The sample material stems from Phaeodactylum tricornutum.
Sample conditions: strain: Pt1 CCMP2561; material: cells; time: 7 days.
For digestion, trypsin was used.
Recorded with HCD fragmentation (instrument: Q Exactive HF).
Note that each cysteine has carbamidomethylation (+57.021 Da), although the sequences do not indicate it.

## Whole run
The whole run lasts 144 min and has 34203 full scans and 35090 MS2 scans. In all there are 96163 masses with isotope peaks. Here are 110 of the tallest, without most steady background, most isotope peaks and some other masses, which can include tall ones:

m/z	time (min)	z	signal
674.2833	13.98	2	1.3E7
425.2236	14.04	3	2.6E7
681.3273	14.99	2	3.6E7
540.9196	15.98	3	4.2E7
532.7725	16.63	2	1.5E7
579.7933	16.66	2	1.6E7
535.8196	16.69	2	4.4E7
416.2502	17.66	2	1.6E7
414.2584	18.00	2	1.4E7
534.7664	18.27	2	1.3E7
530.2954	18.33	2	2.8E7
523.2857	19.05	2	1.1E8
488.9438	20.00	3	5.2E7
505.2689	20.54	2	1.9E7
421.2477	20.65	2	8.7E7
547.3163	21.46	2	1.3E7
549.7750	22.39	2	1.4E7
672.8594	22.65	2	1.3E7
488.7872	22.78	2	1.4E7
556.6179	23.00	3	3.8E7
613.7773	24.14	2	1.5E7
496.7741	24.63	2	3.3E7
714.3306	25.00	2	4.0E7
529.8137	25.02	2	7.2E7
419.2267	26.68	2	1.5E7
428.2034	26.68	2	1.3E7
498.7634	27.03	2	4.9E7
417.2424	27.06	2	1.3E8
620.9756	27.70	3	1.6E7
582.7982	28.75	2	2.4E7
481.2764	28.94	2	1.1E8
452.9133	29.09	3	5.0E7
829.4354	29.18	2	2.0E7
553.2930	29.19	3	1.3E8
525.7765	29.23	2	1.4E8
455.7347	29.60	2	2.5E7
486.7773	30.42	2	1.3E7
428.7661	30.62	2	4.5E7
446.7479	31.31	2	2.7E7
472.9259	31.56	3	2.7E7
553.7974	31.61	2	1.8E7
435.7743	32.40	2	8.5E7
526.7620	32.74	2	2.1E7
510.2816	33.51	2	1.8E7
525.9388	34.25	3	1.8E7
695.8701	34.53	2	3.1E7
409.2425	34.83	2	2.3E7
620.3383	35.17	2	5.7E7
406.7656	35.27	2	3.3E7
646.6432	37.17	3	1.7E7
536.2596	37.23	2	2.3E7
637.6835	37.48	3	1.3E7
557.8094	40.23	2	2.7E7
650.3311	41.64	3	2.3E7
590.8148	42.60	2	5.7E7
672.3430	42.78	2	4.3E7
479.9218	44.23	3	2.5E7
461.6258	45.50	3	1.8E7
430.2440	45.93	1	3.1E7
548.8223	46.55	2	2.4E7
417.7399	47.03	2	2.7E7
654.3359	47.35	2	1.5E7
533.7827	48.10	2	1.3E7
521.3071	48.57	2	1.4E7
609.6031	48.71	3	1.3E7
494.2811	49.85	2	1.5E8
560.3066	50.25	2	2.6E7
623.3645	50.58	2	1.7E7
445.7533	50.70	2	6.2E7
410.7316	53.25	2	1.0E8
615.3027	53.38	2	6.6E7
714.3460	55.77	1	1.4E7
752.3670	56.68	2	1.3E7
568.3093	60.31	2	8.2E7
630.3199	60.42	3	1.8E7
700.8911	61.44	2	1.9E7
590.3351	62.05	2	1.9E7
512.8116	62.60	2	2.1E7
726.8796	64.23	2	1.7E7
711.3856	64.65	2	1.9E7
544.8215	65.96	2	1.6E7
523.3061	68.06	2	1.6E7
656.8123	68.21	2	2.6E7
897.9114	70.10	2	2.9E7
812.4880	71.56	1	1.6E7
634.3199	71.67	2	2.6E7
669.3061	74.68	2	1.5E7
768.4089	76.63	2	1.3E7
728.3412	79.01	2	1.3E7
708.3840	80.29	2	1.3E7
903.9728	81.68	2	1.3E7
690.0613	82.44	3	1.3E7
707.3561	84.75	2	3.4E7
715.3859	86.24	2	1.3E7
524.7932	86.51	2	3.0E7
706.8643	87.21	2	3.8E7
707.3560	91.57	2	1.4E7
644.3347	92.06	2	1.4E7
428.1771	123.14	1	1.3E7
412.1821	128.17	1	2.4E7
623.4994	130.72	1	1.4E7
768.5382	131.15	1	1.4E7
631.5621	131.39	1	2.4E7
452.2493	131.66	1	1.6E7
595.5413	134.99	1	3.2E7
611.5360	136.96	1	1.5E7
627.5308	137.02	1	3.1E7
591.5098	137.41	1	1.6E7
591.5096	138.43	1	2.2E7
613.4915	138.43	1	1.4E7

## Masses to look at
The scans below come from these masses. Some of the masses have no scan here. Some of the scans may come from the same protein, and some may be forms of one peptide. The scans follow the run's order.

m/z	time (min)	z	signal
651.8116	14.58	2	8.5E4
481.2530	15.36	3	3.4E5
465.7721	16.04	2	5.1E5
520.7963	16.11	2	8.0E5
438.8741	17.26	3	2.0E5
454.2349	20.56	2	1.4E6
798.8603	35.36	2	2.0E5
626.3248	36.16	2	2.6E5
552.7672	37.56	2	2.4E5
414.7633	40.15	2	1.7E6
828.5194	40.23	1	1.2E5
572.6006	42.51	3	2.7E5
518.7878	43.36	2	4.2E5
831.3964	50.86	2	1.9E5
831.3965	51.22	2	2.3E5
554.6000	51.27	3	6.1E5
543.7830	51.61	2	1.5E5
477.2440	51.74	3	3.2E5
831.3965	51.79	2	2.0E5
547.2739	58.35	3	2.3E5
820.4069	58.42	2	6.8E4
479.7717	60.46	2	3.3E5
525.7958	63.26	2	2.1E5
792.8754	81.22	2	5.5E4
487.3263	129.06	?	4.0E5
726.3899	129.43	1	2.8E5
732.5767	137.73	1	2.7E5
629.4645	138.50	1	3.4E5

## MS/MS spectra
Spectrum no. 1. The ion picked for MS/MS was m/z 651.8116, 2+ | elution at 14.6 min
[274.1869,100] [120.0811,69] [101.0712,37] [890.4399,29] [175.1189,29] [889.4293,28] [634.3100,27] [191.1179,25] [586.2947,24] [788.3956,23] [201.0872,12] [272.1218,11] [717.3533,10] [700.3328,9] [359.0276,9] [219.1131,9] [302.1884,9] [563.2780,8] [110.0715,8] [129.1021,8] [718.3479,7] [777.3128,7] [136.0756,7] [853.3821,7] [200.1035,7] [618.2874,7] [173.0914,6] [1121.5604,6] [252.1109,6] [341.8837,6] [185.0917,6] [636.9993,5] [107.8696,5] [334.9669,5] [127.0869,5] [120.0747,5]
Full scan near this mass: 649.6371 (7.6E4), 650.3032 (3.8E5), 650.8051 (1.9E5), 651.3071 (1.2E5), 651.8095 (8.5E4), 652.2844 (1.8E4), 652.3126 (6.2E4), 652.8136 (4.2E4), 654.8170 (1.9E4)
Peak annotations: 101.0712 [imm Q], 173.0914 [a2+], 175.1189 [y1+], 201.0872 [b2+], 272.1218 [b3+], 586.2947 [y5+], 700.3328 [y6+], 853.3821 [b9-H2O+]
Matches:
  AEAAIM[+15.9949]NPGEQR (prob. 0.90)

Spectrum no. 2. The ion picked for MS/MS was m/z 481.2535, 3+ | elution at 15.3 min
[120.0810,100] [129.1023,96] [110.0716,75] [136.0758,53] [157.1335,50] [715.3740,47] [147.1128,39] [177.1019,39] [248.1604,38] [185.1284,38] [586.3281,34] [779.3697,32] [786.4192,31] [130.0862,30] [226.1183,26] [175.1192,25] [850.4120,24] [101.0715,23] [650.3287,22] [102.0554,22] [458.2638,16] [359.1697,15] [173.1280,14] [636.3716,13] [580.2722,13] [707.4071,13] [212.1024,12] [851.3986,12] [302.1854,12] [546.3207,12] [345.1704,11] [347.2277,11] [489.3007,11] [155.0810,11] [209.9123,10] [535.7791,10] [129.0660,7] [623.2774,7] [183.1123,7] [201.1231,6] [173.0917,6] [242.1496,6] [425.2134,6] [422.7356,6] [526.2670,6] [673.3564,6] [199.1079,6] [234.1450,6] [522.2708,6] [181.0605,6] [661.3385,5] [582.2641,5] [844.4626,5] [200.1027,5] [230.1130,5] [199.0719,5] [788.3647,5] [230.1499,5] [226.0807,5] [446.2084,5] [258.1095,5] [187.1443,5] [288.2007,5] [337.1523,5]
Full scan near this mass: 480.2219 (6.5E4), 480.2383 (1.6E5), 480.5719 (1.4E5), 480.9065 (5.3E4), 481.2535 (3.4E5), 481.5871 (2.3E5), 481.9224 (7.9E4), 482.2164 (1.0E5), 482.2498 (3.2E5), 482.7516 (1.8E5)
Peak annotations: 101.0715 [imm Q], 102.0554 [a1+], 110.0716 [imm H], 120.0810 [imm F], 129.1023 [y1-H2O+], 130.0862 [y1-NH3+], 147.1128 [y1+], 226.0807 [b2-H2O+], 226.1183 [b4-H2O++], 230.1499 [y2-H2O+], 248.1604 [y2+], 359.1697 [b6-H2O++], 422.7356 [y7++], 489.3007 [y4+], 535.7791 [y9++], 580.2722 [b5-H2O+], 582.2641 [int(PEHAF)], 636.3716 [y5+], 707.4071 [y6+], 788.3647 [b7-H2O+], 844.4626 [y7+]
Matches:
  ENKPEHAFLQTK (prob. 0.99)

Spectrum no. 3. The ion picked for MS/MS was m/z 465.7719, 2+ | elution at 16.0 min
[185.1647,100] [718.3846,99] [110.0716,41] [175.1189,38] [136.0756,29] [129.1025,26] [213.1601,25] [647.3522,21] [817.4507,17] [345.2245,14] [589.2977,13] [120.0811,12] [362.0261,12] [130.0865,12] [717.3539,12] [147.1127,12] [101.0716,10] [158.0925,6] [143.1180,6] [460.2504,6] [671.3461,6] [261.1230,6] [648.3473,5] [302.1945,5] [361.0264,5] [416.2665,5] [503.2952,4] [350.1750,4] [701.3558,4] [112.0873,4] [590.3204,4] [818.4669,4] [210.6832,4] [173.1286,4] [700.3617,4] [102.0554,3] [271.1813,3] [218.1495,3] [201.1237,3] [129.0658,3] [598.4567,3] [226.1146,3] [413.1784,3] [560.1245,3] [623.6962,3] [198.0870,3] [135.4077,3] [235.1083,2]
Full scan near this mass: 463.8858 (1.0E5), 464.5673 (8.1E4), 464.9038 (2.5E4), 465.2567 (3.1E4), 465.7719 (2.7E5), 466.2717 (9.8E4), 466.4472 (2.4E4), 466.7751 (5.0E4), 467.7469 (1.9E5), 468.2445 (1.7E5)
Peak annotations: 101.0716 [int(AG-CO)], 112.0873 [imm R-NH3], 129.0658 [int(AG)], 158.0925 [y1-NH3+], 175.1189 [y1+], 185.1647 [a2+], 213.1601 [b2+], 271.1813 [y2-NH3+], 503.2952 [y5+], 590.3204 [y6+], 647.3522 [y7+], 700.3617 [y8-H2O+], 701.3558 [y8-NH3+], 718.3846 [y8+], 817.4507 [y9+]
Matches:
  IVAGSGSALR (prob. 0.99)

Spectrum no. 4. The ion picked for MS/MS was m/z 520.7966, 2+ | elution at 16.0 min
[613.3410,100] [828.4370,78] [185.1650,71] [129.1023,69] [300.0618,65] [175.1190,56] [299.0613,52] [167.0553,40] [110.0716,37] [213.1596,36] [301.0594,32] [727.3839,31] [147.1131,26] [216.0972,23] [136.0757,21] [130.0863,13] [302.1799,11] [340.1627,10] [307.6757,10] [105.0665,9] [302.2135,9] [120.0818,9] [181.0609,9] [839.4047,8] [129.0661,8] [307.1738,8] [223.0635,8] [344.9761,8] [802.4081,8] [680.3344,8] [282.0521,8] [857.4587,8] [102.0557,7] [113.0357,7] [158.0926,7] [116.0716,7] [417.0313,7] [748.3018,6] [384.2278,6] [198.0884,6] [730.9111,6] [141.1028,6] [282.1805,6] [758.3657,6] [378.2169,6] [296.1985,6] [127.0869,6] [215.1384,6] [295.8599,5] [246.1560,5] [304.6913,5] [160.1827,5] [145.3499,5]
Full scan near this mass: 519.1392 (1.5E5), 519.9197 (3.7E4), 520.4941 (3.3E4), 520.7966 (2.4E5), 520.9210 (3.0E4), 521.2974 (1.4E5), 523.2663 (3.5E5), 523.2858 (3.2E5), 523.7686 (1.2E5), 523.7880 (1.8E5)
Peak annotations: 158.0926 [y1-NH3+], 175.1190 [y1+], 185.1650 [a2+], 213.1596 [b2+], 296.1985 [b3-H2O+], 307.1738 [y5++], 340.1627 [int(PNQ)], 613.3410 [y5+], 727.3839 [y6+], 828.4370 [y7+]
Matches:
  VLTNPNQVR (prob. 0.75)

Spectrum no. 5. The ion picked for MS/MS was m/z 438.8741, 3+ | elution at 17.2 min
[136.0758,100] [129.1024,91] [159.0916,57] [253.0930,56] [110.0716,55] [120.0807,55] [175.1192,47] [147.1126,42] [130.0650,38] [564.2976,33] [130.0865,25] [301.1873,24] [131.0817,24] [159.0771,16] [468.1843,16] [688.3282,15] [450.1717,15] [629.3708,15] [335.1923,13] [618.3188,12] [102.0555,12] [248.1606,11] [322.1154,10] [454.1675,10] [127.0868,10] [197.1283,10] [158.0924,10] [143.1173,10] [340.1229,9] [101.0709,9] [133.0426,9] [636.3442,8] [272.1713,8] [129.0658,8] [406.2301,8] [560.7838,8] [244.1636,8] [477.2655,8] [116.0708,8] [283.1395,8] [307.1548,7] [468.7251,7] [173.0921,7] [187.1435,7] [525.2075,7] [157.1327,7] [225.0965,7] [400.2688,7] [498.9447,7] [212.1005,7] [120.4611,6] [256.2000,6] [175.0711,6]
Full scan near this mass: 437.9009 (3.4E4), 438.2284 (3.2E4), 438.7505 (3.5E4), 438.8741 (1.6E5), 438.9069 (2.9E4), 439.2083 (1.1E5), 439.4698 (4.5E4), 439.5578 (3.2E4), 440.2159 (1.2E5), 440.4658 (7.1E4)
Peak annotations: 101.0709 [imm Q], 110.0716 [imm H], 116.0708 [y2-NH3++], 129.1024 [y1-H2O+], 130.0865 [y1-NH3+], 147.1126 [y1+], 225.0965 [a2+], 248.1606 [y2+], 253.0930 [b2+], 322.1154 [b3-H2O+], 335.1923 [y3+], 340.1229 [b3+], 406.2301 [y4+], 450.1717 [b4-H2O+], 468.1843 [b4+], 477.2655 [y5+], 564.2976 [y6+]
Matches:
  DHSQPWSAASTK (prob. 0.99)

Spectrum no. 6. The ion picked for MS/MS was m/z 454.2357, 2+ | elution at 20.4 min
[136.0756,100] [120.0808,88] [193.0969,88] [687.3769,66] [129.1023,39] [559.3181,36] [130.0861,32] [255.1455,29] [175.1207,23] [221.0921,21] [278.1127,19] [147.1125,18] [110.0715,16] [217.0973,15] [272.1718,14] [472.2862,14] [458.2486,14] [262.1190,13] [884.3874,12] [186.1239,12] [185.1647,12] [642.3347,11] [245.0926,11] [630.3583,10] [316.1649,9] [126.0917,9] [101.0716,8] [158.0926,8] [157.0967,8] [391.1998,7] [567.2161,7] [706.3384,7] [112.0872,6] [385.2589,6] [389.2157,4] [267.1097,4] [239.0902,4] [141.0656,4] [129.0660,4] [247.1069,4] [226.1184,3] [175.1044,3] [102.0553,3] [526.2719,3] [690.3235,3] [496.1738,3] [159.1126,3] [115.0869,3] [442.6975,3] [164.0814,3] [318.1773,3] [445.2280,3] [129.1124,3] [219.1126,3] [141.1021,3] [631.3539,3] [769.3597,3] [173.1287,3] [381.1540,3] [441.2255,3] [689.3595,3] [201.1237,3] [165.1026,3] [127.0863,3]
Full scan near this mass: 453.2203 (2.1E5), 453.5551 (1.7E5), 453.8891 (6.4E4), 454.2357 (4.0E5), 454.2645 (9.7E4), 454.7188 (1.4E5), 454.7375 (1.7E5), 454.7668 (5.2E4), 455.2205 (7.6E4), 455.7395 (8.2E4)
Peak annotations: 101.0716 [int(GA-CO)], 112.0872 [imm R-NH3], 129.0660 [int(GA)], 129.1124 [imm R], 136.0756 [imm Y], 158.0926 [y1-NH3+], 173.1287 [int(SL-CO)], 175.1207 [y1+], 193.0969 [a2+], 201.1237 [int(SL)], 221.0921 [b2+], 255.1455 [y2-NH3+], 272.1718 [y2+], 278.1127 [b3+], 385.2589 [y3+], 445.2280 [parent-H2O++], 472.2862 [y4+], 559.3181 [y5+], 630.3583 [y6+], 687.3769 [y7+]
Matches:
  GYGASSLPR (prob. 0.99)

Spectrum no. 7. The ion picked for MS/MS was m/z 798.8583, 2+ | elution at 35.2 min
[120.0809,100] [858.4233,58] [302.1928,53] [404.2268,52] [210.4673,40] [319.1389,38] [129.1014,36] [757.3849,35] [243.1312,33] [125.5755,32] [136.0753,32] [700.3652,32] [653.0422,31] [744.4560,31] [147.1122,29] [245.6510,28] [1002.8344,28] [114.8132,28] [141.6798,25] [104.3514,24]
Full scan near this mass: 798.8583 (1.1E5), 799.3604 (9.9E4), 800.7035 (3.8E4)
Peak annotations: 120.0809 [imm F], 129.1014 [y1-H2O+], 147.1122 [y1+], 319.1389 [b4+], 700.3652 [y7+], 757.3849 [y8+], 858.4233 [y9+]
Matches:
  GGFGLCM[+15.9949]TGPAAENAK (prob. 0.90)

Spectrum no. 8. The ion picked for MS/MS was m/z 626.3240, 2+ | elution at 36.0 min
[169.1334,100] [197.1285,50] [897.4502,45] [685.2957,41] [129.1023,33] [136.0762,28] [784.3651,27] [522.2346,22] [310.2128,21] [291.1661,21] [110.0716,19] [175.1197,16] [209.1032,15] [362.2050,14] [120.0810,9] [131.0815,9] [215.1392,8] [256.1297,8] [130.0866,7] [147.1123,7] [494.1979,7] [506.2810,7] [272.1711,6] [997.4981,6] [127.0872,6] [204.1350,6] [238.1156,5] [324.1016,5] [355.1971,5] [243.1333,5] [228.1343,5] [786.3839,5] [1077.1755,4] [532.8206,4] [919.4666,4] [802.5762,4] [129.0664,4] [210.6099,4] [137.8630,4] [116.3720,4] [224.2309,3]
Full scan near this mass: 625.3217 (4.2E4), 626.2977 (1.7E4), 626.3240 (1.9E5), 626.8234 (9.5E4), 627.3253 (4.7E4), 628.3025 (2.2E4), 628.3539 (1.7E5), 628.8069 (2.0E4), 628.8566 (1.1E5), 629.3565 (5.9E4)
Peak annotations: 129.1023 [y1-H2O+], 130.0866 [y1-NH3+], 131.0815 [a2+], 136.0762 [imm Y], 147.1123 [y1+], 169.1334 [int(PV-CO)], 197.1285 [int(PV)], 204.1350 [y2+], 228.1343 [a3+], 238.1156 [b3-H2O+], 256.1297 [b3+], 291.1661 [y3+], 310.2128 [int(PVL)], 324.1016 [int(YC)], 355.1971 [b4+], 362.2050 [y4+], 522.2346 [y5+], 685.2957 [y6+], 784.3651 [y7+], 897.4502 [y8+]
Matches:
  SAPVLVYCASGK (prob. 0.99)

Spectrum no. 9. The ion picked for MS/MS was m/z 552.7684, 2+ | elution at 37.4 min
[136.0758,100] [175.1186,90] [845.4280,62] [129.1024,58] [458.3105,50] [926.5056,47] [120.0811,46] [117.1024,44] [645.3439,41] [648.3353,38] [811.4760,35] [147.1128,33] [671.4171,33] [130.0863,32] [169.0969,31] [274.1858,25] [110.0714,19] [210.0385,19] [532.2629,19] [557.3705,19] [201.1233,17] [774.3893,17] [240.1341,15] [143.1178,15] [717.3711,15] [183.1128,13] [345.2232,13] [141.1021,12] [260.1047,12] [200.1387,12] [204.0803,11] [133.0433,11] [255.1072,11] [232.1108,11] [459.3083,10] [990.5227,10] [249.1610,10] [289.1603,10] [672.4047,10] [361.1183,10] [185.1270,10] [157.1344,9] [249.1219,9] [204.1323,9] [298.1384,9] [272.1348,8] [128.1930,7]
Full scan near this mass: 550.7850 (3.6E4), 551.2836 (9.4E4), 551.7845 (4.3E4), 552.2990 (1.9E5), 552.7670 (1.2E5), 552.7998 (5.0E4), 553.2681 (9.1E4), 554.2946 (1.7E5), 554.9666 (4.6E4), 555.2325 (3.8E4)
Peak annotations: 133.0433 [imm C(cam)], 175.1186 [y1+], 232.1108 [a2+], 260.1047 [b2+], 272.1348 [y2-NH3+], 289.1603 [y2+], 361.1183 [int(CAE)], 532.2629 [y4+], 645.3439 [y5+], 774.3893 [y6+], 845.4280 [y7+]
Matches:
  VCAELGWNR (prob. 0.99)

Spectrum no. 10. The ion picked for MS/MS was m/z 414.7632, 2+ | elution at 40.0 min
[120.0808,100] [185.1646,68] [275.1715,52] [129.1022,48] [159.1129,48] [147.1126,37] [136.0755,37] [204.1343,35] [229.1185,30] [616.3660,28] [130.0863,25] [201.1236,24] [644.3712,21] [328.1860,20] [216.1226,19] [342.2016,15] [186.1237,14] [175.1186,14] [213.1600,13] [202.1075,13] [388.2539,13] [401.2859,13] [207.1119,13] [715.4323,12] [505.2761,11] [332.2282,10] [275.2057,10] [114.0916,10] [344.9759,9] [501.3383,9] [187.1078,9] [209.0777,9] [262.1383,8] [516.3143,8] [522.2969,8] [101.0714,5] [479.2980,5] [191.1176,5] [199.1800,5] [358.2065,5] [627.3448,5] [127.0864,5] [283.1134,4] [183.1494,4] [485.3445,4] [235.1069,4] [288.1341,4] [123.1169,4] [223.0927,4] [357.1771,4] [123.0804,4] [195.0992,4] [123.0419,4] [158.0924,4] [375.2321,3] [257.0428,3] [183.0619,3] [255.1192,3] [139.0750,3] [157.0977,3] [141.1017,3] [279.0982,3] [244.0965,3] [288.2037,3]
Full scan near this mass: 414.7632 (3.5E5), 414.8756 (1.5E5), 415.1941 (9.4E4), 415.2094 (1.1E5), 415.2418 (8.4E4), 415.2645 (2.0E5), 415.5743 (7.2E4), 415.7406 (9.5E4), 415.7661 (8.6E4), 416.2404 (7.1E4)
Peak annotations: 129.1022 [y1-H2O+], 130.0863 [y1-NH3+], 147.1126 [y1+], 185.1646 [a2+], 186.1237 [y2-H2O+], 187.1078 [y2-NH3+], 204.1343 [y2+], 213.1600 [b2+], 275.1715 [y3+], 328.1860 [b3+], 342.2016 [int(DLI)], 388.2539 [y4+], 501.3383 [y5+], 616.3660 [y6+], 715.4323 [y7+]
Matches:
  IVDLIAGK (prob. 0.99)

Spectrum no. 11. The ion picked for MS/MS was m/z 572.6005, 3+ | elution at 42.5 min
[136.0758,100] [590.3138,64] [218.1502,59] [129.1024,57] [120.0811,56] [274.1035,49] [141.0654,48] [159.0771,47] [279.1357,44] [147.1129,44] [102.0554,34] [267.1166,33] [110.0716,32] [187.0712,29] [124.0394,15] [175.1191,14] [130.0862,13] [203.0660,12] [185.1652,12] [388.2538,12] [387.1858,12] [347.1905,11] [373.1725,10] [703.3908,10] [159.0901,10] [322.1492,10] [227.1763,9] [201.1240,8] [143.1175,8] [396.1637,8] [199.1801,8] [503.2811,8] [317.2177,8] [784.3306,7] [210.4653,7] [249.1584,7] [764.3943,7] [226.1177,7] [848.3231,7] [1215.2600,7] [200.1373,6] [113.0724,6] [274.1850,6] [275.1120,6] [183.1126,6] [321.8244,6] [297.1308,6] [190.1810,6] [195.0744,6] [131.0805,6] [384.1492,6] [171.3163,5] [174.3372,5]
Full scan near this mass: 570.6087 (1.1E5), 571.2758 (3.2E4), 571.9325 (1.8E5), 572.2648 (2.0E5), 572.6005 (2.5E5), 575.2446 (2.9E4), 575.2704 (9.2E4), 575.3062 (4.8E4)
Peak annotations: 102.0554 [imm E], 110.0716 [imm H], 120.0811 [imm F], 129.1024 [y1-H2O+], 130.0862 [y1-NH3+], 136.0758 [imm Y], 147.1129 [y1+], 159.0771 [a2+], 187.0712 [b2+], 200.1373 [y2-H2O+], 201.1240 [y2-NH3+], 203.0660 [int(SD)], 218.1502 [y2+], 274.1035 [int(SDA)], 317.2177 [y3+], 373.1725 [int(SDAV)], 387.1858 [int(ISDA)], 388.2538 [y4+], 503.2811 [y5+], 590.3138 [y6+], 703.3908 [y7+], 784.3306 [b14++], 848.3231 [b7+]
Matches:
  GETM[+15.9949]HFEYISDAVAK isolated at M+2 (prob. 0.99)

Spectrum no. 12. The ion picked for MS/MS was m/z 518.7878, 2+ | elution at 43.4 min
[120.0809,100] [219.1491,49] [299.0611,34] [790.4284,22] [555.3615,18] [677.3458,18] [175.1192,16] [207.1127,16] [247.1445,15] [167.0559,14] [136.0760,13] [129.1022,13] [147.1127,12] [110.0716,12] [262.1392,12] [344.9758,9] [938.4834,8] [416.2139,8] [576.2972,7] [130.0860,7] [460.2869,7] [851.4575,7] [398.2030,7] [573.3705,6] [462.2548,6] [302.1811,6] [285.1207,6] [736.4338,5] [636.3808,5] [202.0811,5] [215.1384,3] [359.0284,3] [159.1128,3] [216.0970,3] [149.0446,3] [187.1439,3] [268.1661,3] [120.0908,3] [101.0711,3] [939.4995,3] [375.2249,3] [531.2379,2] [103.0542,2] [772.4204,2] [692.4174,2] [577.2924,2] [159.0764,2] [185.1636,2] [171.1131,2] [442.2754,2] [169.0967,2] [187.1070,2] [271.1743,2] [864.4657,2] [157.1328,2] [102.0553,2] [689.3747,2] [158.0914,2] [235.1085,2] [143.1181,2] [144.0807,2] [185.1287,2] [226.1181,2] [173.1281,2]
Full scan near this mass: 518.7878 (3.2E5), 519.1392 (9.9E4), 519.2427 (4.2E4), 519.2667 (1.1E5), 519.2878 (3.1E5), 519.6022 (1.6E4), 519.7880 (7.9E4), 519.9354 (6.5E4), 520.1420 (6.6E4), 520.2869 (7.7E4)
Peak annotations: 120.0809 [imm F], 129.1022 [y1-H2O+], 130.0860 [y1-NH3+], 147.1127 [y1+], 187.1439 [int(IT-CO)], 202.0811 [int(NS)], 215.1384 [int(IT)], 216.0970 [int(TN)], 219.1491 [a2+], 247.1445 [b2+], 262.1392 [y2+], 375.2249 [y3+], 416.2139 [int(ITNS)], 462.2548 [y4+], 576.2972 [y5+], 677.3458 [y6+], 772.4204 [y7-H2O+], 790.4284 [y7+]
Matches:
  FVITNSLDK (prob. 0.99)

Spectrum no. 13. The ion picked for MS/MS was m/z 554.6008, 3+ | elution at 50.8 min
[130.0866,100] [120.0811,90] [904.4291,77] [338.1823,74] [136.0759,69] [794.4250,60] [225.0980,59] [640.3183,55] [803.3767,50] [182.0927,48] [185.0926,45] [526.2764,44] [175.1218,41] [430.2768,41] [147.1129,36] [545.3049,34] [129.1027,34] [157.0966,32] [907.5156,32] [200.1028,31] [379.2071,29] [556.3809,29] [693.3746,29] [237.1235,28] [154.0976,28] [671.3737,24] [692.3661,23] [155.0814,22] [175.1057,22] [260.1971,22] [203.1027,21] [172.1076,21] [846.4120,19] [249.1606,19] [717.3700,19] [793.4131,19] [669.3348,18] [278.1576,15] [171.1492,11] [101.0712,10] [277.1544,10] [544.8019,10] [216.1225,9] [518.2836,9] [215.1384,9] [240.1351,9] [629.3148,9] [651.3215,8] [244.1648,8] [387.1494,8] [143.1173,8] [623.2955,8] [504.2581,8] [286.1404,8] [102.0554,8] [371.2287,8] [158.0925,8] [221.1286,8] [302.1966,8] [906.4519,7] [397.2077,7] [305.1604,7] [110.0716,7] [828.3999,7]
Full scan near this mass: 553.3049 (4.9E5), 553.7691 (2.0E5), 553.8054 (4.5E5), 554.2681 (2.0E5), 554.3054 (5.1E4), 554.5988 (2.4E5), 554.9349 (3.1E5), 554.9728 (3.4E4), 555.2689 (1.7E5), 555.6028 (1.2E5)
Peak annotations: 101.0712 [imm Q], 102.0554 [imm E], 110.0716 [imm H], 120.0811 [imm F], 129.1027 [y1-H2O+], 130.0866 [y1-NH3+], 147.1129 [y1+], 225.0980 [b2+], 260.1971 [y2+], 338.1823 [b3+], 371.2287 [y3-H2O+], 387.1494 [int(QEE)], 504.2581 [b5-H2O+], 518.2836 [y4+], 629.3148 [y5-NH3+], 651.3215 [b6-H2O+], 669.3348 [b6+], 846.4120 [y7+]
Matches:
  SHLPSFM[+15.9949]EAQEELK (prob. 0.99)
Likely also present: TTTYNFGFR (2+), giving 203.1027 [b2+], 379.2071 [y3+], 526.2764 [y4+], 640.3183 [y5+], 904.4291 [y7+]

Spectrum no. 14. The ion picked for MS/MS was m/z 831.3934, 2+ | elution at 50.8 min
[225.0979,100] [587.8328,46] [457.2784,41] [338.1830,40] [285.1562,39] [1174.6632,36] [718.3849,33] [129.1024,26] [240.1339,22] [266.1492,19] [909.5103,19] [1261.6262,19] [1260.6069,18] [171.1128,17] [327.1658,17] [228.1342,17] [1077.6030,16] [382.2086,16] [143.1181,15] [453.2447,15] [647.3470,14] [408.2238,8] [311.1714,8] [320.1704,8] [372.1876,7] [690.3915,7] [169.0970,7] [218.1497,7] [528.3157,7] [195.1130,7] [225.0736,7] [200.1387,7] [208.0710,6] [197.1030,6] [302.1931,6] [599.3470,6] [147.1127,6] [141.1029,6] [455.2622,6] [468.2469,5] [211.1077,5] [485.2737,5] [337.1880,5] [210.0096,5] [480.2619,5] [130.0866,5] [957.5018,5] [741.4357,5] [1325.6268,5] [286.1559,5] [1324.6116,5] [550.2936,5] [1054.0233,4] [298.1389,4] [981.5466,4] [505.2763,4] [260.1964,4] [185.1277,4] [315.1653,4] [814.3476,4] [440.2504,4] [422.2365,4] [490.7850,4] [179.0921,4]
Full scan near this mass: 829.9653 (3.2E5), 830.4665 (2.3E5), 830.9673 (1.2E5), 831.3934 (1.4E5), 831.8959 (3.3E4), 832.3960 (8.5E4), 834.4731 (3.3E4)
The same neutral mass as scan 13, at another charge and at about the same time. Shared peaks include scan 13's b2+, b3+, y1+ and y2+.
Peak annotations: 129.1024 [y1-H2O+], 130.0866 [y1-NH3+], 147.1127 [y1+], 197.1030 [a2+], 225.0979 [b2+], 260.1964 [y2+], 320.1704 [b3-H2O+], 338.1830 [b3+], 1260.6069 [y11-CH4SO+], 1324.6116 [y11+]
Matches:
  SHLPSFM[+15.9949]EAQEELK (prob. 0.90)

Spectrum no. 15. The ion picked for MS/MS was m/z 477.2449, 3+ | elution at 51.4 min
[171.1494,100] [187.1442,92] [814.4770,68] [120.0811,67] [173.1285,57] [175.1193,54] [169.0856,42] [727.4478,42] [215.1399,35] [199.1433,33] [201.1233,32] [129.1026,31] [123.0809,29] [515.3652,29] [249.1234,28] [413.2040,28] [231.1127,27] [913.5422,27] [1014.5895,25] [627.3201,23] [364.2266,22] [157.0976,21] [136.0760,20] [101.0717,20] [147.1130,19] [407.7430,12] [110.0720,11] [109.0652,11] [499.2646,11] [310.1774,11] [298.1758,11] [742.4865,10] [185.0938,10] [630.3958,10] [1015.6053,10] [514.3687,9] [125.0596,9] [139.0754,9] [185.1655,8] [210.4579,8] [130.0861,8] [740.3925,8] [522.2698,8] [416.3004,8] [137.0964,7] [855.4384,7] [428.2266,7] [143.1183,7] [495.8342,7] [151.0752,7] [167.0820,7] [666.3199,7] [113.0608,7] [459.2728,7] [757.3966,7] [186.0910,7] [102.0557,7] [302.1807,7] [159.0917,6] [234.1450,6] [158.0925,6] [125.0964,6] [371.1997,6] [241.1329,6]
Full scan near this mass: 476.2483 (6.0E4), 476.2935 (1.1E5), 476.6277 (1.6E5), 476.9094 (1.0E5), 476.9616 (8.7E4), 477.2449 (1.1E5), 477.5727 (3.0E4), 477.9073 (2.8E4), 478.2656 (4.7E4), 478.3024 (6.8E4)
Peak annotations: no ion series assigned
Matches: unknown

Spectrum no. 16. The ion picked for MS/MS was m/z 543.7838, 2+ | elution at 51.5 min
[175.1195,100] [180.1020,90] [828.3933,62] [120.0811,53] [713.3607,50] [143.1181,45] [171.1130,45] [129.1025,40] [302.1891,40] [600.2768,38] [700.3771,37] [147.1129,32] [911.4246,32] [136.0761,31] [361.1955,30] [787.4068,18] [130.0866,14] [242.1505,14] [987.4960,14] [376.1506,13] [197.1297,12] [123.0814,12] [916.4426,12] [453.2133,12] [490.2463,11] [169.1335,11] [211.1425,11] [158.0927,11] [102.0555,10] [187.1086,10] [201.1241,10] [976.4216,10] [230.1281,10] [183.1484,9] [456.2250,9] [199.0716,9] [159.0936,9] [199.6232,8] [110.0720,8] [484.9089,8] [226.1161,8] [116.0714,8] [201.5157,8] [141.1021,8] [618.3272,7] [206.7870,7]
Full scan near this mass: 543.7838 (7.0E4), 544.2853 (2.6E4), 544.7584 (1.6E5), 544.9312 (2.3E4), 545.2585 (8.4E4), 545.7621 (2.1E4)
Peak annotations: 102.0555 [imm E], 143.1181 [a2+], 158.0927 [y1-NH3+], 159.0936 [imm W], 171.1130 [b2+], 175.1195 [y1+], 361.1955 [y2+], 490.2463 [y3+], 700.3771 [y5+], 787.4068 [y6+], 916.4426 [y7+], 987.4960 [y8+]
Matches:
  VAESPLEWR (prob. 0.99)

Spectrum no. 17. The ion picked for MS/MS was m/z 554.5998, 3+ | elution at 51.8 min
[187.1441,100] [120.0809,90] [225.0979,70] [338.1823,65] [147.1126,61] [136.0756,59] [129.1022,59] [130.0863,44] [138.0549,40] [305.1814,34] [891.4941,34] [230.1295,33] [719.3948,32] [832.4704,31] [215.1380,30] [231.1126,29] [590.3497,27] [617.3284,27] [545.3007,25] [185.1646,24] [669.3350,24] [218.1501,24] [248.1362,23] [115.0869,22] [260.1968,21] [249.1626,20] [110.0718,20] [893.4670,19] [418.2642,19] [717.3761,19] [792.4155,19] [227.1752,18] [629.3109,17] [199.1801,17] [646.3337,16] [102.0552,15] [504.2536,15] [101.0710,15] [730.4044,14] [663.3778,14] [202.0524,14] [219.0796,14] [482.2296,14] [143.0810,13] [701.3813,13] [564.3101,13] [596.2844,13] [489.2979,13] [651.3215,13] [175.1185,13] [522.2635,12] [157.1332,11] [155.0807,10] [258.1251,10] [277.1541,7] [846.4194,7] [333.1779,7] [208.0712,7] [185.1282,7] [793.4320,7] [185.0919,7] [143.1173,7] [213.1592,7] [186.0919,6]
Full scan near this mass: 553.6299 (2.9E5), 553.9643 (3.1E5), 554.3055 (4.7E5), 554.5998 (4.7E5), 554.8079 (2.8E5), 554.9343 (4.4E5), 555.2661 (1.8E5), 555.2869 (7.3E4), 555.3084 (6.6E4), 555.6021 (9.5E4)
Same precursor as scan 13. Recurring here: that scan's b2+, b3+, b6+, y1+, y2+ and y7+.
Peak annotations: 101.0710 [imm Q], 102.0552 [imm E], 110.0718 [imm H], 120.0809 [imm F], 129.1022 [y1-H2O+], 130.0863 [y1-NH3+], 147.1126 [y1+], 225.0979 [b2+], 260.1968 [y2+], 338.1823 [b3+], 504.2536 [b5-H2O+], 522.2635 [b5+], 629.3109 [y5-NH3+], 646.3337 [y5+], 651.3215 [b6-H2O+], 669.3350 [b6+], 717.3761 [y6+], 846.4194 [y7+]
Matches:
  SHLPSFM[+15.9949]EAQEELK (prob. 0.99)

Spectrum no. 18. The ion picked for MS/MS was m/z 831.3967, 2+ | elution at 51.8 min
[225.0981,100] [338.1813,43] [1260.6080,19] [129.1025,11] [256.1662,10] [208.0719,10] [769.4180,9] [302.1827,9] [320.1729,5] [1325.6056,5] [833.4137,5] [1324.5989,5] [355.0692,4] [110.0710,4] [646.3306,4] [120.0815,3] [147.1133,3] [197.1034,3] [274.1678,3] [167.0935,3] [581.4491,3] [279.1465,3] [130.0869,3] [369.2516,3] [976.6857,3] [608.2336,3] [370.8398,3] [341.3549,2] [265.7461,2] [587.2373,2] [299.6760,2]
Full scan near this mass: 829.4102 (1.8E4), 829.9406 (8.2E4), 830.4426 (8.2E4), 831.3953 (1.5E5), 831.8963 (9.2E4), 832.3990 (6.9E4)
The same neutral mass as scan 17, in a different charge state and at about the same time. Recurring here: that scan's b2+, b3+, y1+ and y5+.
Peak annotations: 110.0710 [imm H], 120.0815 [imm F], 129.1025 [y1-H2O+], 130.0869 [y1-NH3+], 147.1133 [y1+], 197.1034 [a2+], 225.0981 [b2+], 320.1729 [b3-H2O+], 338.1813 [b3+], 608.2336 [int(PSFM[+15.9949]E)], 646.3306 [y5+], 1260.6080 [y11-CH4SO+], 1324.5989 [y11+], 1325.6056 [y11+ isotope]
Matches:
  SHLPSFM[+15.9949]EAQEELK (prob. 0.90)

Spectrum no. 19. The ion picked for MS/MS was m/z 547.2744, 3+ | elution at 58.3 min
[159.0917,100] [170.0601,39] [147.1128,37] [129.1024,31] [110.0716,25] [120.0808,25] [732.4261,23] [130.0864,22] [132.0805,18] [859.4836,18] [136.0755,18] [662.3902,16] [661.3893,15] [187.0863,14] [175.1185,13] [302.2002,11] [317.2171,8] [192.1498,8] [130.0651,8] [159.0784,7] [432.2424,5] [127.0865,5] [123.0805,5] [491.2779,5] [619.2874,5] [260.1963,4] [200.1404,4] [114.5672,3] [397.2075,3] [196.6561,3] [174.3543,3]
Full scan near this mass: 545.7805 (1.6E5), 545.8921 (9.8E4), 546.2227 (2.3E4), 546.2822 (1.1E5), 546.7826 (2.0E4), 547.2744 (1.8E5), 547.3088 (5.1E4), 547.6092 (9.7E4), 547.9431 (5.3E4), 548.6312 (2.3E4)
Peak annotations: 110.0716 [imm H], 129.1024 [y1-H2O+], 130.0864 [y1-NH3+], 147.1128 [y1+], 159.0917 [imm W], 260.1963 [y2+], 317.2171 [y3+], 432.2424 [y4+], 859.4836 [y8+]
Matches:
  WNDEHVTNLVDGIK (prob. 0.90)

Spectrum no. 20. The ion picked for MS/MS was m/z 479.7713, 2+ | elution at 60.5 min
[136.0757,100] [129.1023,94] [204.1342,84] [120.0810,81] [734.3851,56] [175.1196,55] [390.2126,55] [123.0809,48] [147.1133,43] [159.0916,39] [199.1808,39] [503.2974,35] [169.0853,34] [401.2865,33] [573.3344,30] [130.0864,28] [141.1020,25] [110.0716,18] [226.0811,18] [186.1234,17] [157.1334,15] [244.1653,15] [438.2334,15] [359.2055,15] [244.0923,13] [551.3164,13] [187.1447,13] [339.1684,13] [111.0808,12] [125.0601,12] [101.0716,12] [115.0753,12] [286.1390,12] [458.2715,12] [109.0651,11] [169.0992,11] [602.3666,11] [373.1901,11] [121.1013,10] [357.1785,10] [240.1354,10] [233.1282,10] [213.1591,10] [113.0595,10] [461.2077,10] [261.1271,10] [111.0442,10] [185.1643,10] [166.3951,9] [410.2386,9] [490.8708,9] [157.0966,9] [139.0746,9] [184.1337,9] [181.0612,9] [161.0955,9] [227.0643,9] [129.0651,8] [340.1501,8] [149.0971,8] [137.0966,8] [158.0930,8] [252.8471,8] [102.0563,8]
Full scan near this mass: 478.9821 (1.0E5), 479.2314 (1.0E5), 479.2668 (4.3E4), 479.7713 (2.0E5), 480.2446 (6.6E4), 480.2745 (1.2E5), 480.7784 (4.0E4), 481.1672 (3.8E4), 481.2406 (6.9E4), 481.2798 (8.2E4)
Peak annotations: 101.0716 [a1+], 129.1023 [y1-H2O+], 130.0864 [y1-NH3+], 147.1133 [y1+], 159.0916 [imm W], 186.1234 [y2-H2O+], 204.1342 [y2+], 226.0811 [b2-H2O+], 227.0643 [b2-NH3+], 244.0923 [b2+], 339.1684 [b3-H2O+], 340.1501 [b3-NH3+], 357.1785 [b3+], 373.1901 [y3-NH3+], 390.2126 [y3+], 438.2334 [b4-H2O+], 503.2974 [y4+], 551.3164 [b5-H2O+], 602.3666 [y5+]
Matches:
  QDLVLWGK (prob. 0.99)

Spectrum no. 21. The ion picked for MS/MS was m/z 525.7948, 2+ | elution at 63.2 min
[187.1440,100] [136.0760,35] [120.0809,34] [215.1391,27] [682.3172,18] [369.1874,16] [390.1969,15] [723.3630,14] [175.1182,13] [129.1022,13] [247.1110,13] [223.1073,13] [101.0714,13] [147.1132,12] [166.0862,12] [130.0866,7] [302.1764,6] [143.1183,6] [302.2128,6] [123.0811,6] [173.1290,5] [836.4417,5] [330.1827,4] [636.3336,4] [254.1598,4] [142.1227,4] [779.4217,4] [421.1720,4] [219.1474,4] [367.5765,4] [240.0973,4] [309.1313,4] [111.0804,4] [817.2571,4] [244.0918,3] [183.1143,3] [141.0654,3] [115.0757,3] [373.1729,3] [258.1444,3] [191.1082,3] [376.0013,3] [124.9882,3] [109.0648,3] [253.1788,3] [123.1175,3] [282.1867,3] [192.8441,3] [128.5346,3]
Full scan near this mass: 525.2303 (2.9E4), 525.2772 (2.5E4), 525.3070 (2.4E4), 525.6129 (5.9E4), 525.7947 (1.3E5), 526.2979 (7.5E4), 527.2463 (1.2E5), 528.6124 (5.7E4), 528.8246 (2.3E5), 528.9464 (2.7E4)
Peak annotations: 120.0809 [imm F], 129.1022 [y1-H2O+], 130.0866 [y1-NH3+], 147.1132 [y1+], 187.1440 [a2+], 215.1391 [b2+], 244.0918 [int(NE)], 258.1444 [y2-H2O+], 373.1729 [y3-NH3+], 390.1969 [y3+], 636.3336 [y5+], 723.3630 [y6+], 836.4417 [y7+]
Matches:
  TLLSFVNEK (prob. 0.99)

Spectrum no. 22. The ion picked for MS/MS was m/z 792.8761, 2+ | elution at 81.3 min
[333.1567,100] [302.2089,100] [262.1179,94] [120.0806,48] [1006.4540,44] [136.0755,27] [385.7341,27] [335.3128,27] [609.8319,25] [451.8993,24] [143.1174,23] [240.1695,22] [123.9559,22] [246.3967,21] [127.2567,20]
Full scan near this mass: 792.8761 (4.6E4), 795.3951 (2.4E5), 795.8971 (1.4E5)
Peak annotations: 120.0806 [imm F], 262.1179 [b2+], 333.1567 [b3+], 1006.4540 [y8+]
Matches:
  NFAFVPFDNTQER (prob. 0.90)

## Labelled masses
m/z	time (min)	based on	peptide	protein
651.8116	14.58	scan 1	AEAAIM[+15.9949]NPGEQR	CHC
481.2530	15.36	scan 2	ENKPEHAFLQTK	CHC
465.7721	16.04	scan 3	IVAGSGSALR	CHC
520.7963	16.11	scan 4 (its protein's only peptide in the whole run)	VLTNPNQVR (uncertain)	Fe2OG dioxygenase domain-containing protein (B5Y5L3), if the peptide is right (rests on one peptide)
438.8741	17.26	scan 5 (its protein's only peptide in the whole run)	DHSQPWSAASTK	Fibronectin type-III domain-containing protein (B7FZX1) (rests on one peptide)
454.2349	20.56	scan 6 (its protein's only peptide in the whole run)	GYGASSLPR	HSF-type DNA-binding domain-containing protein (A0A8J9X819) (rests on one peptide)
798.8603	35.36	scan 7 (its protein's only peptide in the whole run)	GGFGLCM[+15.9949]TGPAAENAK	Uncharacterized protein (A0A8J9XAC6) (rests on one peptide)
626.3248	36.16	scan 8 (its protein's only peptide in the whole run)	SAPVLVYCASGK	Rhodanese domain-containing protein (A0A8J9TCS5) (rests on one peptide)
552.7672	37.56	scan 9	VCAELGWNR	CRAL-TRIO domain-containing protein (B7FTS0)
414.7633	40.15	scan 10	IVDLIAGK	Thioredoxin domain-containing protein (B7G753)
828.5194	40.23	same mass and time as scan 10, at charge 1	IVDLIAGK	Thioredoxin domain-containing protein (B7G753)
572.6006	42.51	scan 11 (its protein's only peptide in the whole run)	GETM[+15.9949]HFEYISDAVAK isolated at M+2	6,7-dimethyl-8-ribityllumazine synthase (A0A8J9U111) (rests on one peptide)
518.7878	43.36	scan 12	FVITNSLDK	CRAL-TRIO domain-containing protein (B7FTS0)
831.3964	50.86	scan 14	SHLPSFM[+15.9949]EAQEELK	Thioredoxin domain-containing protein (B7G753)
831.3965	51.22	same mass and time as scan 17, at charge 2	SHLPSFM[+15.9949]EAQEELK	Thioredoxin domain-containing protein (B7G753)
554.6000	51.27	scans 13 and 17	SHLPSFM[+15.9949]EAQEELK	Thioredoxin domain-containing protein (B7G753)
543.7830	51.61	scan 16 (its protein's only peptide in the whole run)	VAESPLEWR	Uncharacterized protein (A0A8J9WY88) (rests on one peptide)
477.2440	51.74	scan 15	not assigned	-
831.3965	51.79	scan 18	SHLPSFM[+15.9949]EAQEELK	Thioredoxin domain-containing protein (B7G753)
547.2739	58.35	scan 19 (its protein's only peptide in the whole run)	WNDEHVTNLVDGIK	6,7-dimethyl-8-ribityllumazine synthase (A0A8J9U111) (rests on one peptide)
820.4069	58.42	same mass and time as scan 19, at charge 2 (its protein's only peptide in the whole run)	WNDEHVTNLVDGIK	6,7-dimethyl-8-ribityllumazine synthase (A0A8J9U111) (rests on one peptide)
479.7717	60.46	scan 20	QDLVLWGK	CHC
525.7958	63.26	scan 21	TLLSFVNEK	CRAL-TRIO domain-containing protein (B7FTS0)
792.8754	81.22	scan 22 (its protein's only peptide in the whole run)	NFAFVPFDNTQER	Thioredoxin domain-containing protein (A0A8J9TML6) (rests on one peptide)
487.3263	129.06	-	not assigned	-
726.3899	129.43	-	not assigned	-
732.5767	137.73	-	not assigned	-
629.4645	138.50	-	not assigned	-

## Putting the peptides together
- Scans 1, 2, 3 and 20: 4 peptides of Clathrin heavy chain (CHC, B7G4Y3). These scans cover residues 63-74, 382-391, 559-570 and 940-947 of its 1702 residues.
- Scans 9, 12 and 21: 3 peptides of CRAL-TRIO domain-containing protein (PHATRDRAFT_44341, B7FTS0). These scans cover residues 312-320 and 325-342 of its 368 residues.
- Scans 10, 13, 14, 17 and 18: 2 peptides of Thioredoxin domain-containing protein (PHATRDRAFT_56578, B7G753). These scans cover residues 72-79 and 97-110 of its 202 residues.
- Scans 11 and 19: 2 peptides of 6,7-dimethyl-8-ribityllumazine synthase (PTTT1_LOCUS55569, A0A8J9U111). These scans cover residues 18-31 and 80-94 of its 143 residues.